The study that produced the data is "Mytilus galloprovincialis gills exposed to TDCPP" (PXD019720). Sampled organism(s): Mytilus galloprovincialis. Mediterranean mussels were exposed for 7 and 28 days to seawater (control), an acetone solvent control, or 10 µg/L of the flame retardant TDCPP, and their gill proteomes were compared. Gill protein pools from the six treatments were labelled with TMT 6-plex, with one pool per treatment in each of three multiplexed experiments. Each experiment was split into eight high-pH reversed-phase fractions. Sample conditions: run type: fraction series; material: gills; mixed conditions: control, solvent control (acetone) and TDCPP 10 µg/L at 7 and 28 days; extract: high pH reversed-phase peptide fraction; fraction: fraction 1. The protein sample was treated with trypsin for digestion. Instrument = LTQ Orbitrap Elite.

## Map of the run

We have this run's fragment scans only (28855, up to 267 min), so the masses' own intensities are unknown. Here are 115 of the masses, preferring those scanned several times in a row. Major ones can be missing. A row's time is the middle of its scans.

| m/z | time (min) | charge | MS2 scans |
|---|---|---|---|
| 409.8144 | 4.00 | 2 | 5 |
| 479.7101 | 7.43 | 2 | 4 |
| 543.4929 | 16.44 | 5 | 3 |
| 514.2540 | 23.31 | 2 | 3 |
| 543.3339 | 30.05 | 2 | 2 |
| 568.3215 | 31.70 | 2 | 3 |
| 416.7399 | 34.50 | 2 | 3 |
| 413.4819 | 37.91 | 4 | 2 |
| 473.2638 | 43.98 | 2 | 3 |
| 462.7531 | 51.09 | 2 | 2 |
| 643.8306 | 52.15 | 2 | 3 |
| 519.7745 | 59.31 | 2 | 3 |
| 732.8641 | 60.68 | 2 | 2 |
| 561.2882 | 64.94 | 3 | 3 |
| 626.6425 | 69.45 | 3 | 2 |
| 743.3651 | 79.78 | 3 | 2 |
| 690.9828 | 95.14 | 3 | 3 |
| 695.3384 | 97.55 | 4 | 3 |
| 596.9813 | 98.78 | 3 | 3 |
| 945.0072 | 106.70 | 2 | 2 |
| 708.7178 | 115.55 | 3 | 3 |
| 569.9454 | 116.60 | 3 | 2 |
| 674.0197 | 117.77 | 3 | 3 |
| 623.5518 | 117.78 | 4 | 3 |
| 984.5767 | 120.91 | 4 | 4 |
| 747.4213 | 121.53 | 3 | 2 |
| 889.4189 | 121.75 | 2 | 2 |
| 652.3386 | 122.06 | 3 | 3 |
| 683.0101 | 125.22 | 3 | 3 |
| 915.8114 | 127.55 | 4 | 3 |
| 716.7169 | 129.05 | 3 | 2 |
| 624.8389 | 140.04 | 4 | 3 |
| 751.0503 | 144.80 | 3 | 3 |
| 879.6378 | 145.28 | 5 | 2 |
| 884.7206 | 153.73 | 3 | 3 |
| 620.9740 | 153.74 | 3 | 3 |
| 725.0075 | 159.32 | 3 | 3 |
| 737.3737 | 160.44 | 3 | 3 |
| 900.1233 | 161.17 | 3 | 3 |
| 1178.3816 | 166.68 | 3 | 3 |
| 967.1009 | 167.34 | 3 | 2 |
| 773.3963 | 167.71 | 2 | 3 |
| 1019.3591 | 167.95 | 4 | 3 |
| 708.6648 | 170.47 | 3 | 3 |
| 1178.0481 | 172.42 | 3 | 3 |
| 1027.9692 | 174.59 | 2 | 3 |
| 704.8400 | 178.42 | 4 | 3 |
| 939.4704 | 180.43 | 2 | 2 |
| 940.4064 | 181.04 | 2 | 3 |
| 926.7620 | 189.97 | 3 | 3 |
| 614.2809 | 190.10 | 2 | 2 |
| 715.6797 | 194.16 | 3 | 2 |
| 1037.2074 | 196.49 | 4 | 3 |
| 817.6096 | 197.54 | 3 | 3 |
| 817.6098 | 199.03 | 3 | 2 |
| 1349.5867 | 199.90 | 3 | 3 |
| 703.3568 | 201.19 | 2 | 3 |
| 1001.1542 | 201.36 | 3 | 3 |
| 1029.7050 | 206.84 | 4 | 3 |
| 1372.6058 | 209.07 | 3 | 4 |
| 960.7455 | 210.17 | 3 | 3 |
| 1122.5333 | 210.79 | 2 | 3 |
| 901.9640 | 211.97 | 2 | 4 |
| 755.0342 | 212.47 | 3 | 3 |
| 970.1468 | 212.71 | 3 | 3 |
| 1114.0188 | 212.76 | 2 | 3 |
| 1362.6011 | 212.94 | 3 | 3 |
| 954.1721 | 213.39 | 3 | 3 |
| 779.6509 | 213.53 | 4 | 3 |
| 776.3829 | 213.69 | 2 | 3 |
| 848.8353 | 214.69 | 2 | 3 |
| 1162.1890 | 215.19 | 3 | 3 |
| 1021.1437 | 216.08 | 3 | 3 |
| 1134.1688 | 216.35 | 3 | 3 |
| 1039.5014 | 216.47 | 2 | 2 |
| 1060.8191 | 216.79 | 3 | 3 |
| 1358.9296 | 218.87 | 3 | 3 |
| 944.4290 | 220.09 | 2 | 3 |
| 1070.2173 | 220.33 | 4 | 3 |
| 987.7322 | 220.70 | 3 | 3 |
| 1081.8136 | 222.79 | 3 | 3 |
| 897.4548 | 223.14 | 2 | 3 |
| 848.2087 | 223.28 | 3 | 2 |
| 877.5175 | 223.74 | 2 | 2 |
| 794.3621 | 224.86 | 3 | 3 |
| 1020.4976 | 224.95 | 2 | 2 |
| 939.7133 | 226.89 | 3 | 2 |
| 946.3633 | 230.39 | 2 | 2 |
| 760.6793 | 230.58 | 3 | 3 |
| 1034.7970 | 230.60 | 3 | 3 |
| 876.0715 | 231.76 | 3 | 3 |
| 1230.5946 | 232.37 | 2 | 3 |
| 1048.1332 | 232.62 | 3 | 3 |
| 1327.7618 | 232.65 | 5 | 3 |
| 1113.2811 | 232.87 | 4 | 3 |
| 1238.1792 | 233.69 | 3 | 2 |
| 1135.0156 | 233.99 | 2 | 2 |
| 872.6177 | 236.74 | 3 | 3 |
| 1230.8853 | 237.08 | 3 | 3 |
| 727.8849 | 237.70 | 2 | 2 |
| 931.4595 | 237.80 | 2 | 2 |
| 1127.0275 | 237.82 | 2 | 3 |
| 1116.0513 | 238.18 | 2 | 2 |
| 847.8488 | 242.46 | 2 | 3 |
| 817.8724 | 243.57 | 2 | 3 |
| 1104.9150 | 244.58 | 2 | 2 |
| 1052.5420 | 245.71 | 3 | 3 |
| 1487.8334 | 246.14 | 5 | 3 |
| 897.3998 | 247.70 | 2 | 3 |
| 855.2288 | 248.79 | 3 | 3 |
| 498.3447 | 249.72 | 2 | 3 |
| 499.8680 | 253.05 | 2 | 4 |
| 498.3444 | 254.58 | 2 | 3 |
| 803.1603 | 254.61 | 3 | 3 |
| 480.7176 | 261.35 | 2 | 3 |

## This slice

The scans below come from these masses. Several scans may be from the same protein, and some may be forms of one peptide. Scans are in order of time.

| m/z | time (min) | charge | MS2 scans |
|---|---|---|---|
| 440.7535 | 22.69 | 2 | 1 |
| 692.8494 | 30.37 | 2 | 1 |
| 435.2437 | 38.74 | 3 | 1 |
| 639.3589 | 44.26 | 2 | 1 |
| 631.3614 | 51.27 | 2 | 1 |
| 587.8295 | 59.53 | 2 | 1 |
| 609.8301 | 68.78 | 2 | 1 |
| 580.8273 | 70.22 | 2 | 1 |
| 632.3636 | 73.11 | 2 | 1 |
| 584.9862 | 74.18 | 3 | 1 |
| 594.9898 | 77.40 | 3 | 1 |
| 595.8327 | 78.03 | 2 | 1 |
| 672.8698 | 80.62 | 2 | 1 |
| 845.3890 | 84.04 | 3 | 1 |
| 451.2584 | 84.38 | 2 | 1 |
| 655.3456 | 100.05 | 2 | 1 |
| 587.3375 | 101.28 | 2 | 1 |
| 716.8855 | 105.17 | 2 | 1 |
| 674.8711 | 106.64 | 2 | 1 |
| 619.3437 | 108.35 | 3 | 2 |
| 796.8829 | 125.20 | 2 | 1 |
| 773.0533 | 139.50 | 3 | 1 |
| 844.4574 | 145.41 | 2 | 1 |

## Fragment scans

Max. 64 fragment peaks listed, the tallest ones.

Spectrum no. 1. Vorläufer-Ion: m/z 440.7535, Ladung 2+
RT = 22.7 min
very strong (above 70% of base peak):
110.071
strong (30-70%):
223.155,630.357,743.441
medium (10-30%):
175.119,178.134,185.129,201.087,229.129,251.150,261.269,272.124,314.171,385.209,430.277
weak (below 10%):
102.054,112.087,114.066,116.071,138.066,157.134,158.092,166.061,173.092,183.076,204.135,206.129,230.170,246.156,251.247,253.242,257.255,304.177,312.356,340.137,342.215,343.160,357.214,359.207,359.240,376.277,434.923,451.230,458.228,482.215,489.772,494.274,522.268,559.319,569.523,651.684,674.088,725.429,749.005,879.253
Candidates, best first:
* HLAEAIAR (confidence 99%)
Source protein: U-box domain-containing protein (MGAL_10B000890, A0A8B6HT28)
Ions assigned: 175.119 y1; 246.156 y2; 359.240 y3; 430.277 y4; 559.319 y5; 630.357 y6; 743.441 y7; 251.150 b2; 451.230 b4; 522.268 b5; 158.092 y1-17; 229.129 y2-17; 342.215 y3-17; 725.429 y7-18; 304.177 b3-18; 223.155 a2; 494.274 a5; 157.134 int LA-28; 173.092 int AE-28; 183.076 int AE-18; 185.129 int LA; 201.087 int AE; 272.124 int AEA; 314.171 int LAE; 385.209 int LAEA; 102.054 imm E; 110.071 imm H; 112.087 imm R-17

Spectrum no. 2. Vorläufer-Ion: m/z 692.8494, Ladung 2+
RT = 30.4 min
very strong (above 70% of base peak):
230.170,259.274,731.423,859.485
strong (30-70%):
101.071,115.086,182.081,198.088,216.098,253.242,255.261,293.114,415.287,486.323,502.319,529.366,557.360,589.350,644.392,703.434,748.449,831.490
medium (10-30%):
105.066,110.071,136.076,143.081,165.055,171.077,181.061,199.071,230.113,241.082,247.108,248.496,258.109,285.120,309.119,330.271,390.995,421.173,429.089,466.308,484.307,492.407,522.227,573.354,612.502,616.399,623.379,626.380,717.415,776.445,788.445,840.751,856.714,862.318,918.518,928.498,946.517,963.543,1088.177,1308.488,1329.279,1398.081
Candidates, best first:
* AAGK(+229.16)SSQSQEY (confidence 99%)
Source protein: Histone H2A (MGAL_10B025022, A0A8B6GK42)
Ions assigned: 182.081 y1; 143.081 b2; 557.360 b4; 644.392 b5; 731.423 b6; 859.485 b7; 946.517 b8; 293.114 y2-18; 421.173 y3-18; 626.380 b5-18; 928.498 b8-18; 115.086 a2; 529.366 a4; 616.399 a5; 703.434 a6; 831.490 a7; 918.518 a8; 484.307 int GK(+229.16)S-18; 486.323 int AGK(+229.16); 502.319 int GK(+229.16)S; 573.354 int AGK(+229.16)S; 589.350 int GK(+229.16)SS; 101.071 imm Q; 136.076 imm Y; 230.170 intact tag

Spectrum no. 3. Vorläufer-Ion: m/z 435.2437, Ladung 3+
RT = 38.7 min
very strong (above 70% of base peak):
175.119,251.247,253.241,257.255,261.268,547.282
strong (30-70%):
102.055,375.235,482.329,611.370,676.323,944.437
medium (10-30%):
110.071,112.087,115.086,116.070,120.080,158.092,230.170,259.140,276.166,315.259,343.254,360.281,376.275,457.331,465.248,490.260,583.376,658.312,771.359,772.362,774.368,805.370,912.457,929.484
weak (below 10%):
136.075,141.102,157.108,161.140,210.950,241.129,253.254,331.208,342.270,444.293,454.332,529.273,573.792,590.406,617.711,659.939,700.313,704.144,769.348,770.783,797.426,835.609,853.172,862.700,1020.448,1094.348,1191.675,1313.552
Candidates, best first:
* (+229.16)-IREEGDVTR (confidence 99%)
Source protein: Coiled-coil domain-containing protein 77 (MGAL_10B021241, A0A8B6HGY0)
Ions assigned: 175.119 y1; 276.166 y2; 375.235 y3; 490.260 y4; 547.282 y5; 676.323 y6; 805.370 y7; 343.254 b1; 929.484 b6; 465.248 b6(2+); 157.108 y1-18; 158.092 y1-17; 259.140 y2-17; 529.273 y5-18; 658.312 y6-18; 944.437 y8-17; 482.329 b2-17; 611.370 b3-17; 912.457 b6-17; 315.259 a1; 102.055 imm E; 112.087 imm R-17; 230.170 intact tag

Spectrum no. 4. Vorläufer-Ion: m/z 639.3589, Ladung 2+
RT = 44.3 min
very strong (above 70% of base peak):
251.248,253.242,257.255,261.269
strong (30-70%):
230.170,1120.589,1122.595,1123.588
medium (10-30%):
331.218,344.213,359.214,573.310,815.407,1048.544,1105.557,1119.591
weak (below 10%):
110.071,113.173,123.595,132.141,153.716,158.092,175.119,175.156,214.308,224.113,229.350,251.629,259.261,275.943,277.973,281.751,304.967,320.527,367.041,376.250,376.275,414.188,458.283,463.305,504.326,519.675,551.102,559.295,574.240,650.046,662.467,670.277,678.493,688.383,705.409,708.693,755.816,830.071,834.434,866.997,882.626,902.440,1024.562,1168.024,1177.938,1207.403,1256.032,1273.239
Candidates, best first:
* (+229.16)-EVDQNSK(+229.16) (confidence 90%)
Source protein: Craniofacial development protein 1 (MGAL_10B046685, A0A8B6FLG4)
Ions assigned: 376.275 y1; 463.305 y2; 705.409 y4; 359.214 b1; 458.283 b2; 573.310 b3; 815.407 b5; 902.440 b6; 688.383 y4-17; 331.218 a1; 230.170 intact tag

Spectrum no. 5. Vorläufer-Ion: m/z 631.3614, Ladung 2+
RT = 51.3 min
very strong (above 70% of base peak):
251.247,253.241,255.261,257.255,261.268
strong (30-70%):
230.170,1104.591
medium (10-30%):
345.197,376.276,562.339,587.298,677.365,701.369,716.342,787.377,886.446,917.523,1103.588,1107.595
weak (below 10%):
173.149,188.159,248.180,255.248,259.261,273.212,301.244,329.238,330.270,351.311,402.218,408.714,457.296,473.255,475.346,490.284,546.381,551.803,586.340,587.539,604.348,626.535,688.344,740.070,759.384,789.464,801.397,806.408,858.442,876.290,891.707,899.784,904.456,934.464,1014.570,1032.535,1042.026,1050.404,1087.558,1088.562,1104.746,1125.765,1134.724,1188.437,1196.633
Candidates, best first:
* (+229.16)-DGANEAVK(+229.16) (confidence 90%)
Source protein: Heterogeneous nuclear ribonucleoprotein R (MGAL_10B033442, A0A8B6EPK5)
Ions assigned: 376.276 y1; 475.346 y2; 546.381 y3; 789.464 y5; 917.523 y7; 345.197 b1; 402.218 b2; 473.255 b3; 587.298 b4; 716.342 b5; 787.377 b6; 886.446 b7; 688.344 a5; 759.384 a6; 230.170 intact tag

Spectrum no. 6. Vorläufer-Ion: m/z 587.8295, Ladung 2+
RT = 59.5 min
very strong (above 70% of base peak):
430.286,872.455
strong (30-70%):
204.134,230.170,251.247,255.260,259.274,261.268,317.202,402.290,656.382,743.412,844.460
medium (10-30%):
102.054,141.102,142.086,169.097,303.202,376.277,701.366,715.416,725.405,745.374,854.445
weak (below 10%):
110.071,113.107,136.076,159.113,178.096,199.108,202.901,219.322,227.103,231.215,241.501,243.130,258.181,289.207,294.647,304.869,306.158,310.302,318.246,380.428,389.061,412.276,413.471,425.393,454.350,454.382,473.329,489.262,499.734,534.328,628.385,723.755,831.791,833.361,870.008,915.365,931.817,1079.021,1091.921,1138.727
Candidates, best first: not identified

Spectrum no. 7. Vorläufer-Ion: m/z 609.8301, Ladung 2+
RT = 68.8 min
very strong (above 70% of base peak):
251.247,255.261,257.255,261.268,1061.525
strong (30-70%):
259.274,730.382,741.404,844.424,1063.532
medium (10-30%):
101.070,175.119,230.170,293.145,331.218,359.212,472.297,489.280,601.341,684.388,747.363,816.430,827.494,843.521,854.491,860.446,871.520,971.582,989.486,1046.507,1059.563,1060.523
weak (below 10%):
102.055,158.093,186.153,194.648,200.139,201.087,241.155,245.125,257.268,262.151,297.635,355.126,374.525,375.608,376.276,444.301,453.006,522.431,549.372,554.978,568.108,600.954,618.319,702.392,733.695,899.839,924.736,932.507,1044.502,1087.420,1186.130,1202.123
Candidates, best first:
* (+229.16)-EIEENISR (confidence 99%)
Source protein: Tektin (MGAL_10B025588, A0A8B6GPN2)
Ions assigned: 175.119 y1; 262.151 y2; 489.280 y4; 618.319 y5; 747.363 y6; 860.446 y7; 359.212 b1; 472.297 b2; 601.341 b3; 730.382 b4; 844.424 b5; 158.093 y1-17; 245.125 y2-17; 331.218 a1; 444.301 a2; 816.430 a5; 102.055 imm E; 230.170 intact tag

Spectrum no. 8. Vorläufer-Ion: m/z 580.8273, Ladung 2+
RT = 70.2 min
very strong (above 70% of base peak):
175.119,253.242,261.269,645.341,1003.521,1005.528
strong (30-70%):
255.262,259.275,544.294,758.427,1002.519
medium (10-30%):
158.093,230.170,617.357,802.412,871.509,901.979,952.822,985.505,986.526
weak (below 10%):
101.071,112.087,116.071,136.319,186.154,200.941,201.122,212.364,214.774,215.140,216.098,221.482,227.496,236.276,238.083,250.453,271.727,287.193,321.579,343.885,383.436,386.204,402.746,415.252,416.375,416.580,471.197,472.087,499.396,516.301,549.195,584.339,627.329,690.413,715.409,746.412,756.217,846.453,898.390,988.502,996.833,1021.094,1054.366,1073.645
Candidates, best first:
* (+229.16)-GQETILDR (confidence 99%)
Source protein: Protein FAM161A (MGAL_10B076631, A0A8B6CW84)
Ions assigned: 175.119 y1; 617.357 y5; 746.412 y6; 287.193 b1; 415.252 b2; 544.294 b3; 645.341 b4; 758.427 b5; 871.509 b6; 158.093 y1-17; 386.204 y3-17; 627.329 b4-18; 516.301 a3; 101.071 imm Q; 112.087 imm R-17; 230.170 intact tag

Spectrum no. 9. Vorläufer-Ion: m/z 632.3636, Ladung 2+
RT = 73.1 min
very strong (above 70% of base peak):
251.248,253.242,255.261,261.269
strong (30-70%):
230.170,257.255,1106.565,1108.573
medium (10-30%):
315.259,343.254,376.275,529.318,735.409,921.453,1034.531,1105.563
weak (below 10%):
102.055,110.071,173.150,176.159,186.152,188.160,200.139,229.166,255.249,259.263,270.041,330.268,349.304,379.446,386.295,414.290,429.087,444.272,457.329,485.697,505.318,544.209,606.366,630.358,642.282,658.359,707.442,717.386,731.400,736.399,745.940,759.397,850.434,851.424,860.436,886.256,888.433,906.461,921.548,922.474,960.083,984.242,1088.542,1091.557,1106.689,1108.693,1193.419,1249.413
Candidates, best first:
* (+229.16)-LADETEK(+229.16) (confidence 99%)
Source protein: Tektin (MGAL_10B025588, A0A8B6GPN2)
Ions assigned: 376.275 y1; 505.318 y2; 606.366 y3; 735.409 y4; 850.434 y5; 343.254 b1; 414.290 b2; 529.318 b3; 658.359 b4; 315.259 a1; 386.295 a2; 102.055 imm E; 230.170 intact tag

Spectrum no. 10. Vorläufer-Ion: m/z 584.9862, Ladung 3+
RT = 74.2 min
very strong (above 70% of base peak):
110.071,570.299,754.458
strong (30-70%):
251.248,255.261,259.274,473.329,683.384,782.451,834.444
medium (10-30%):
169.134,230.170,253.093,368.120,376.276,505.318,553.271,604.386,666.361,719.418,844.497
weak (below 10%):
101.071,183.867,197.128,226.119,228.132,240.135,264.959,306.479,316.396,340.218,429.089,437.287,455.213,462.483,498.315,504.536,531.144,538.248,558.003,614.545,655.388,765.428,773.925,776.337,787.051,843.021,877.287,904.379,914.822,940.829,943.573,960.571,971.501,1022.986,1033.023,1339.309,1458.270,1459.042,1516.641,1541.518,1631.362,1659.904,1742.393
Candidates, best first:
* RQGIDLVHDDVEK(+229.16) (confidence 99%)
Source protein: Tektin (MGAL_10B037938, A0A8B6HQ37)
Ions assigned: 376.276 y1; 505.318 y2; 604.386 y3; 719.418 y4; 834.444 y5; 971.501 y6; 570.299 b5; 683.384 b6; 782.451 b7; 553.271 b5-17; 666.361 b6-17; 765.428 b7-17; 655.388 a6; 754.458 a7; 253.093 int HD; 368.120 int HDD; 101.071 imm Q; 110.071 imm H; 230.170 intact tag

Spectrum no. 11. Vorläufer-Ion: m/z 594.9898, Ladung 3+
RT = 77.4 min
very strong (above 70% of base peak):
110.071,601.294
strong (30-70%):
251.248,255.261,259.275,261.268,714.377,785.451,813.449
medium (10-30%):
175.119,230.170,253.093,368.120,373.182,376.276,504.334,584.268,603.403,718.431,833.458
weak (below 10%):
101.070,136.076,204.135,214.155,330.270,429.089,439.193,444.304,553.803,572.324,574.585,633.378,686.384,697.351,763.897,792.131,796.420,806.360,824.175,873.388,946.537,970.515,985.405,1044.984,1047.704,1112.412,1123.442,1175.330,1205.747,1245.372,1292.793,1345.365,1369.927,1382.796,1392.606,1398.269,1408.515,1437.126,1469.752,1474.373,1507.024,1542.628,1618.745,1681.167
Candidates, best first:
* RTDIDLVHDDVQK(+229.16) (confidence 99%)
Source protein: Tektin (MGAL_10B025588, A0A8B6GPN2)
Ions assigned: 376.276 y1; 504.334 y2; 603.403 y3; 718.431 y4; 833.458 y5; 970.515 y6; 373.182 b3; 601.294 b5; 714.377 b6; 813.449 b7; 584.268 b5-17; 697.351 b6-17; 796.420 b7-17; 686.384 a6; 785.451 a7; 253.093 int HD; 368.120 int HDD; 101.070 imm Q; 110.071 imm H; 230.170 intact tag

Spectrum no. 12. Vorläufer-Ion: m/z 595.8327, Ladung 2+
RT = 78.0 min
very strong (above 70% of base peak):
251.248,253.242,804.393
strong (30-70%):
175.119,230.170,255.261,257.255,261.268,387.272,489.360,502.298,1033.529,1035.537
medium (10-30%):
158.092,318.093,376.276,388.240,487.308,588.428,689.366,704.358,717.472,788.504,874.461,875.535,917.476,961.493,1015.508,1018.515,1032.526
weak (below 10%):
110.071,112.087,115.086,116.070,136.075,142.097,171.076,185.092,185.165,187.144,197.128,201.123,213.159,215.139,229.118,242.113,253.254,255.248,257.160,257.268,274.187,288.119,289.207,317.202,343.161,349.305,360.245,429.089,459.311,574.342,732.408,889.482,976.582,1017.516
Candidates, best first:
* (+229.16)-SAVSDDLVR (confidence 99%)
Source protein: Uncharacterized protein (MGAL_10B054782, A0A8B6CF55)
Ions assigned: 175.119 y1; 274.187 y2; 387.272 y3; 502.298 y4; 704.358 y6; 874.461 y8; 317.202 b1; 388.240 b2; 487.308 b3; 574.342 b4; 689.366 b5; 804.393 b6; 917.476 b7; 158.092 y1-17; 257.160 y2-17; 289.207 a1; 360.245 a2; 459.311 a3; 889.482 a7; 318.093 int SDD; 112.087 imm R-17; 230.170 intact tag

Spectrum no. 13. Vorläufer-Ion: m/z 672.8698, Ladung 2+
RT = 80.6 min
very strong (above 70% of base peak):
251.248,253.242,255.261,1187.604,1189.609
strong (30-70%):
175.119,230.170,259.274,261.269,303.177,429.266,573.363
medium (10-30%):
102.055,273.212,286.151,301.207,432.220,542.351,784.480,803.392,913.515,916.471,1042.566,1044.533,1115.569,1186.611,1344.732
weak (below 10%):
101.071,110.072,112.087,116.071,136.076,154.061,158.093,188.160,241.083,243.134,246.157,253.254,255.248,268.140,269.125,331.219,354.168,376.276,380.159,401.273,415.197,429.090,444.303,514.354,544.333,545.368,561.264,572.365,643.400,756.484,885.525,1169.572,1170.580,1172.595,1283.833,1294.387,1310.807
Candidates, best first:
* (+229.16)-AQIELEEQR (confidence 99%)
Source protein: Protein FAM161A (MGAL_10B076631, A0A8B6CW84)
Ions assigned: 175.119 y1; 303.177 y2; 432.220 y3; 561.264 y4; 803.392 y6; 916.471 y7; 1044.533 y8; 301.207 b1; 429.266 b2; 542.351 b3; 784.480 b5; 913.515 b6; 1042.566 b7; 158.093 y1-17; 286.151 y2-17; 415.197 y3-17; 273.212 a1; 401.273 a2; 514.354 a3; 756.484 a5; 885.525 a6; 1344.732 parent; 101.071 imm Q; 102.055 imm E; 112.087 imm R-17; 230.170 intact tag

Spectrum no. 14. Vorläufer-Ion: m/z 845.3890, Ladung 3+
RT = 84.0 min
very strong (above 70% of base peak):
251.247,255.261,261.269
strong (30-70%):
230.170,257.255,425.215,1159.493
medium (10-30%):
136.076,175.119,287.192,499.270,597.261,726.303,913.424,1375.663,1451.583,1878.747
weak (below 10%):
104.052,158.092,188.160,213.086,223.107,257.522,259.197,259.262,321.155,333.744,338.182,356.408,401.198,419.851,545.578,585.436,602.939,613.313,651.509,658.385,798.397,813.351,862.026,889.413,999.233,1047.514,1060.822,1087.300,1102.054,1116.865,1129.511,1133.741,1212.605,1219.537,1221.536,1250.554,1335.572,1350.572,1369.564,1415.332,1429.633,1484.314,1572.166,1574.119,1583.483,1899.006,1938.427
Candidates, best first:
* (+229.16)-GPDNQGDMDYEK(+229.16)EGDSYR (confidence 99%)
Source protein: U-box domain-containing protein (MGAL_10B000890, A0A8B6HT28)
Ions assigned: 175.119 y1; 338.182 y2; 425.215 y3; 597.261 y5; 726.303 y6; 1212.605 y8; 1375.663 y9; 287.192 b1; 499.270 b3; 613.313 b4; 798.397 b6; 913.424 b7; 1159.493 b9; 1451.583 b11; 158.092 y1-17; 321.155 y2-17; 259.197 a1; 104.052 imm M; 136.076 imm Y; 230.170 intact tag

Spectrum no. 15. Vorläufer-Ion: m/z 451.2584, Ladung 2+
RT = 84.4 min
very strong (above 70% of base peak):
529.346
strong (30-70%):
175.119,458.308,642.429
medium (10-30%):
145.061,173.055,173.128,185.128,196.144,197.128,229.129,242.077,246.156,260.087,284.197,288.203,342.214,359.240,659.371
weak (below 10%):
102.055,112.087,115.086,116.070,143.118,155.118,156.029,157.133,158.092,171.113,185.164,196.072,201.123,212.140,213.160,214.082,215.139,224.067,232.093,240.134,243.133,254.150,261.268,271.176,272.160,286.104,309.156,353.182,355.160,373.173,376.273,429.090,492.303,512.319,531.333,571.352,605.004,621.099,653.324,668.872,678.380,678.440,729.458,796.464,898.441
Candidates, best first:
* DGSLAVLAR (confidence 99%)
Source protein: Death domain-containing protein (MGAL_10B054177, A0A8B6EY39)
Ions assigned: 175.119 y1; 246.156 y2; 359.240 y3; 458.308 y4; 529.346 y5; 642.429 y6; 729.458 y7; 173.055 b2; 260.087 b3; 373.173 b4; 158.092 y1-17; 229.129 y2-17; 342.214 y3-17; 512.319 y5-17; 242.077 b3-18; 355.160 b4-18; 145.061 a2; 232.093 a3; 143.118 int AV-28; 157.133 int LA-28; 171.113 int AV; 173.128 int SL-28; 185.128 int LA; 185.164 int VL-28; 201.123 int SL; 213.160 int VL; 254.150 int SLA-18; 272.160 int SLA; 284.197 int LAV; 112.087 imm R-17

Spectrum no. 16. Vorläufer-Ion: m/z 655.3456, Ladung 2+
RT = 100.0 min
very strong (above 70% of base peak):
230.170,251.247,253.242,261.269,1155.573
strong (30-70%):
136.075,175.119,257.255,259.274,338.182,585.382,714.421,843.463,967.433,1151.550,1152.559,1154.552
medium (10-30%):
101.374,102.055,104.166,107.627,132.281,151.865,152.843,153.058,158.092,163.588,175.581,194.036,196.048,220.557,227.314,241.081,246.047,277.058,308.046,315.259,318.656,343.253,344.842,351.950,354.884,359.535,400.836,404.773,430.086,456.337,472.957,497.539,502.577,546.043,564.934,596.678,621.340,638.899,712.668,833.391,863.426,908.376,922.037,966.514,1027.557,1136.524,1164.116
Candidates, best first:
* (+229.16)-ILEEEEYR (confidence 90%)
Source protein: Protein FAM161A (MGAL_10B076631, A0A8B6CW84)
Ions assigned: 175.119 y1; 338.182 y2; 967.433 y7; 343.253 b1; 456.337 b2; 585.382 b3; 714.421 b4; 843.463 b5; 158.092 y1-17; 315.259 a1; 102.055 imm E; 136.075 imm Y; 230.170 intact tag

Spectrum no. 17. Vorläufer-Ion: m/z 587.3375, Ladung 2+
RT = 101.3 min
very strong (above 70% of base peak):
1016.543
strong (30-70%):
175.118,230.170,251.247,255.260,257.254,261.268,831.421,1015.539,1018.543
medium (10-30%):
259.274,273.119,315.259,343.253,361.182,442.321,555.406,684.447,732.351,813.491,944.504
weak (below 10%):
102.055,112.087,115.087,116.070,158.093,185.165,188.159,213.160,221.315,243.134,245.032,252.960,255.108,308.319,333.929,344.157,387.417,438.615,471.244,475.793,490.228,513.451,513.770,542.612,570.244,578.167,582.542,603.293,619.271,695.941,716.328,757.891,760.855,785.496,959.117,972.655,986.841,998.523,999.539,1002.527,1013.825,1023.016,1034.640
Candidates, best first:
* (+229.16)-LVLEEADR (confidence 99%)
Source protein: T-complex protein 1 subunit delta (MGAL_10B055591, A0A8B6FND3)
Ions assigned: 175.118 y1; 361.182 y3; 490.228 y4; 619.271 y5; 732.351 y6; 831.421 y7; 343.253 b1; 442.321 b2; 555.406 b3; 684.447 b4; 813.491 b5; 158.093 y1-17; 273.119 y2-17; 344.157 y3-17; 315.259 a1; 785.496 a5; 471.244 int VLEE; 102.055 imm E; 112.087 imm R-17; 230.170 intact tag

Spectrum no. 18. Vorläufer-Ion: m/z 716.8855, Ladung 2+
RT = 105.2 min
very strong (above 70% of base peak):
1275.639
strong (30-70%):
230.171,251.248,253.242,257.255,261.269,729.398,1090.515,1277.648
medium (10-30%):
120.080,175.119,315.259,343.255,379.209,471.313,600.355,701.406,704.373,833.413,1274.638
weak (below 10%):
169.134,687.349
Candidates, best first:
* (+229.16)-IQEEPVEGFR (confidence 99%)
Source protein: Ubiquitin-conjugating enzyme E2 R (MGAL_10B037154, A0A8B6ED43)
Ions assigned: 175.119 y1; 379.209 y3; 704.373 y6; 833.413 y7; 1090.515 y9; 343.255 b1; 471.313 b2; 600.355 b3; 729.398 b4; 687.349 y6-17; 315.259 a1; 701.406 a4; 120.080 imm F; 230.171 intact tag

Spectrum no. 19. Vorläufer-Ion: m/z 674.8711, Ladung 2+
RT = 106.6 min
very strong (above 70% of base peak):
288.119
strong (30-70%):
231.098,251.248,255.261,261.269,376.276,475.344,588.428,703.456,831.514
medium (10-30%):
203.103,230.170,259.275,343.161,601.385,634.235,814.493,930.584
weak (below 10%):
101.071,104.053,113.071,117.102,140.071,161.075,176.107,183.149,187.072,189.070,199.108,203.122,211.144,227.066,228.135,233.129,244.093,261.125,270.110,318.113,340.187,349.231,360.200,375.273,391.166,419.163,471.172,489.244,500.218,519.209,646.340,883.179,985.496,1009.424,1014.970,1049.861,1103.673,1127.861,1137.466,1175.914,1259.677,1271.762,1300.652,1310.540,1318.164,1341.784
Candidates, best first:
* TEGMVQDLVK(+229.16) (confidence 99%)
Source protein: U-box domain-containing protein (MGAL_10B000890, A0A8B6HT28)
Ions assigned: 376.276 y1; 475.344 y2; 588.428 y3; 703.456 y4; 831.514 y5; 930.584 y6; 231.098 b2; 288.119 b3; 419.163 b4; 814.493 y5-17; 270.110 b3-18; 500.218 b5-18; 203.103 a2; 391.166 a4; 161.075 int GM-28; 187.072 int EG; 189.070 int GM; 228.135 int VQ; 244.093 int QD; 318.113 int EGM; 343.161 int VQD; 101.071 imm Q; 104.053 imm M; 230.170 intact tag

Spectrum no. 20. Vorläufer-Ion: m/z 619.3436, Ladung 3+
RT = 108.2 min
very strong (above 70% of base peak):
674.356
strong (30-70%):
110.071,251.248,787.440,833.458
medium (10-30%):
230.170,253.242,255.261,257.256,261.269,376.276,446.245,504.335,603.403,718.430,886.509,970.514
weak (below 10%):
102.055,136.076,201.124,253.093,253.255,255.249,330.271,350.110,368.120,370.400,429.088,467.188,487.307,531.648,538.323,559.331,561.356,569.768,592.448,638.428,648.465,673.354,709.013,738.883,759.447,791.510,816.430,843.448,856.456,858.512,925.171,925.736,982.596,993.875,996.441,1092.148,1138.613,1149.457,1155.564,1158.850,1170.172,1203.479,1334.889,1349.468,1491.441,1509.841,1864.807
Relative to scan 11, this peptide measures about 73.06 Da heavier. Shared peaks include scan 11's y1, y2, y3, y4, y5 and y6. Shifted by that mass: that scan's b3 to 446.245 (b2 here), b5 to 674.356 (b4 here), b6 to 787.440 (b5 here), b7 to 886.509 (b6 here).
Candidates, best first:
* (+229.16)-TDIDLVHDDVQK(+229.16) (confidence 99%)
Source protein: Tektin (MGAL_10B025588, A0A8B6GPN2)
Ions assigned: 376.276 y1; 504.335 y2; 603.403 y3; 718.430 y4; 833.458 y5; 970.514 y6; 446.245 b2; 559.331 b3; 674.356 b4; 787.440 b5; 886.509 b6; 487.307 y2-17; 816.430 y5-17; 759.447 a5; 858.512 a6; 253.093 int HD; 368.120 int HDD; 467.188 int VHDD; 110.071 imm H; 230.170 intact tag

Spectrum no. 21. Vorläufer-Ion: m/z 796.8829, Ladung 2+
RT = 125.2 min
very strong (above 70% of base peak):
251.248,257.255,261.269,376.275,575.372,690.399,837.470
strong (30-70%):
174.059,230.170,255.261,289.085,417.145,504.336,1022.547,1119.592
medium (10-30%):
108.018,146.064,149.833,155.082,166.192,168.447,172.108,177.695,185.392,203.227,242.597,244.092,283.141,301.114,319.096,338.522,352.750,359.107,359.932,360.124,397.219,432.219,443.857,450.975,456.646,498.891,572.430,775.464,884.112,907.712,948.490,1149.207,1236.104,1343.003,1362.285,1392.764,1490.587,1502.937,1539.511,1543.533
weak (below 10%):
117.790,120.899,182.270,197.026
Candidates, best first:
* (+42.01)-MDAGGPGQFDAQK(+229.16) (confidence 99%)
Source protein: Far upstream element-binding protein (MGAL_10B027877, A0A8B6FWW3)
Ions assigned: 376.275 y1; 504.336 y2; 575.372 y3; 690.399 y4; 837.470 y5; 1022.547 y7; 1119.592 y8; 174.059 b1; 289.085 b2; 360.124 b3; 417.145 b4; 948.490 y6-17; 146.064 a1; 155.082 int GP; 244.092 int DAG; 283.141 int PGQ; 301.114 int DAGG; 230.170 intact tag

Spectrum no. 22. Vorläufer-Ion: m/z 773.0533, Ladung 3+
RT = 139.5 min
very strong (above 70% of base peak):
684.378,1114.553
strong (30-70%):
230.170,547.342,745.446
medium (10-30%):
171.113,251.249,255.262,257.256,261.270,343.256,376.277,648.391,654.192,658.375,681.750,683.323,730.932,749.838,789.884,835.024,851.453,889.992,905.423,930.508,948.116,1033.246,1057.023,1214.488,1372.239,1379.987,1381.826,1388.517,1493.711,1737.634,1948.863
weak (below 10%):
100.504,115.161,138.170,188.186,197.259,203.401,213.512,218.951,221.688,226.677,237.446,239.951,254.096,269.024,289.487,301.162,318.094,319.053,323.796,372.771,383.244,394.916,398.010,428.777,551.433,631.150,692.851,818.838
Candidates, best first:
* (+229.16)-LPEDISDDVDEDPTGNK(+229.16) (confidence 90%)
Source protein: Splicing factor 3B subunit 3 (MGAL_10B030098, A0A8B6HHU2)
Ions assigned: 376.277 y1; 547.342 y3; 648.391 y4; 745.446 y5; 343.256 b1; 684.378 b4; 1114.553 b8; 318.094 int SDD; 230.170 intact tag

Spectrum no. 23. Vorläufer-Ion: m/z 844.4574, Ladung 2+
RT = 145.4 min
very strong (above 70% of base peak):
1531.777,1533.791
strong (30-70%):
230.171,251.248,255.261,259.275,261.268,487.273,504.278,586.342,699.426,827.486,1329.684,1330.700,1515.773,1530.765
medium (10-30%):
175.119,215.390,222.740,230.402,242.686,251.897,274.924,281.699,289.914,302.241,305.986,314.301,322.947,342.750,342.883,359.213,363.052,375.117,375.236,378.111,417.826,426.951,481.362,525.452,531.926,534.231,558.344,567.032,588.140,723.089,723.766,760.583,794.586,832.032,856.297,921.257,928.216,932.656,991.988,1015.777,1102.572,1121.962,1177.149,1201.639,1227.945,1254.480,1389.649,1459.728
Candidates, best first:
* (+229.16)-EQVIQLEDELSR (confidence 99%)
Source protein: Coiled-coil domain-containing protein 77 (MGAL_10B021241, A0A8B6HGY0)
Ions assigned: 175.119 y1; 375.236 y3; 504.278 y4; 1102.572 y9; 1201.639 y10; 359.213 b1; 487.273 b2; 586.342 b3; 699.426 b4; 827.486 b5; 558.344 a3; 230.171 intact tag

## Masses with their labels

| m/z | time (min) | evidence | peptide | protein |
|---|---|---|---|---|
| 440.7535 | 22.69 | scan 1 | HLAEAIAR | U-box domain-containing protein (A0A8B6HT28) |
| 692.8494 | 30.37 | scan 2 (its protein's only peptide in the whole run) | AAGK(+229.16)SSQSQEY | Histone H2A (A0A8B6GK42) (rests on one peptide) |
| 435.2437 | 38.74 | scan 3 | (+229.16)-IREEGDVTR | Coiled-coil domain-containing protein 77 (A0A8B6HGY0) |
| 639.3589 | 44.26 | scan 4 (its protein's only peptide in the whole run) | (+229.16)-EVDQNSK(+229.16) | Craniofacial development protein 1 (A0A8B6FLG4) (rests on one peptide) |
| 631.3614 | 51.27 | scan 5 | (+229.16)-DGANEAVK(+229.16) | Heterogeneous nuclear ribonucleoprotein R (A0A8B6EPK5) |
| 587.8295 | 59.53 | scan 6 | no label | - |
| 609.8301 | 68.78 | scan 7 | (+229.16)-EIEENISR | Tektin (A0A8B6GPN2) |
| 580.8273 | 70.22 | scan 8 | (+229.16)-GQETILDR | Protein FAM161A (A0A8B6CW84) |
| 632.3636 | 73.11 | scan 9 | (+229.16)-LADETEK(+229.16) | Tektin (A0A8B6GPN2) |
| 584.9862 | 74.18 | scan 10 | RQGIDLVHDDVEK(+229.16) | Tektin (A0A8B6HQ37) |
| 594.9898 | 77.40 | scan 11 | RTDIDLVHDDVQK(+229.16) | Tektin (A0A8B6GPN2) |
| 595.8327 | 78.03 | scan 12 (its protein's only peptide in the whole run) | (+229.16)-SAVSDDLVR | Uncharacterized protein (A0A8B6CF55) (rests on one peptide) |
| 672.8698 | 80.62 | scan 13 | (+229.16)-AQIELEEQR | Protein FAM161A (A0A8B6CW84) |
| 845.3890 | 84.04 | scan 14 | (+229.16)-GPDNQGDMDYEK(+229.16)EGDSYR | U-box domain-containing protein (A0A8B6HT28) |
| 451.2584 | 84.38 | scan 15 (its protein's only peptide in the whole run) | DGSLAVLAR | Death domain-containing protein (A0A8B6EY39) (rests on one peptide) |
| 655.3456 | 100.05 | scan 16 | (+229.16)-ILEEEEYR | Protein FAM161A (A0A8B6CW84) |
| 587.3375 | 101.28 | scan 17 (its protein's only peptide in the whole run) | (+229.16)-LVLEEADR | T-complex protein 1 subunit delta (A0A8B6FND3) (rests on one peptide) |
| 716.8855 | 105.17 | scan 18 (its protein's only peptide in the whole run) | (+229.16)-IQEEPVEGFR | Ubiquitin-conjugating enzyme E2 R (A0A8B6ED43) (rests on one peptide) |
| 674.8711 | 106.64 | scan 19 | TEGMVQDLVK(+229.16) | U-box domain-containing protein (A0A8B6HT28) |
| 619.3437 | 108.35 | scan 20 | (+229.16)-TDIDLVHDDVQK(+229.16) | Tektin (A0A8B6GPN2) |
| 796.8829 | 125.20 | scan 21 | (+42.01)-MDAGGPGQFDAQK(+229.16) | Far upstream element-binding protein (A0A8B6FWW3) |
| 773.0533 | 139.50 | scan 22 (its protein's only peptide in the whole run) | (+229.16)-LPEDISDDVDEDPTGNK(+229.16) | Splicing factor 3B subunit 3 (A0A8B6HHU2) (rests on one peptide) |
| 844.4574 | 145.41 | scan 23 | (+229.16)-EQVIQLEDELSR | Coiled-coil domain-containing protein 77 (A0A8B6HGY0) |

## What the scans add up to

- Scans 1, 14 and 19: 3 peptides of U-box domain-containing protein (MGAL_10B000890, A0A8B6HT28). These scans cover residues 302-319, 692-701 and 962-969 of its 1065 residues.
- Scans 3 and 23: 2 peptides of Coiled-coil domain-containing protein 77 (MGAL_10B021241, A0A8B6HGY0). These scans cover residues 316-336 of its 447 residues.
- Scans 7, 9, 11 and 20: 4 peptides of Tektin (MGAL_10B025588, A0A8B6GPN2). These scans cover residues 44-50, 122-134 and 291-298 of its 402 residues.
- Scans 8, 13 and 16: 3 peptides of Protein FAM161A (MGAL_10B076631, A0A8B6CW84). These scans cover residues 159-166, 316-324 and 430-437 of its 733 residues.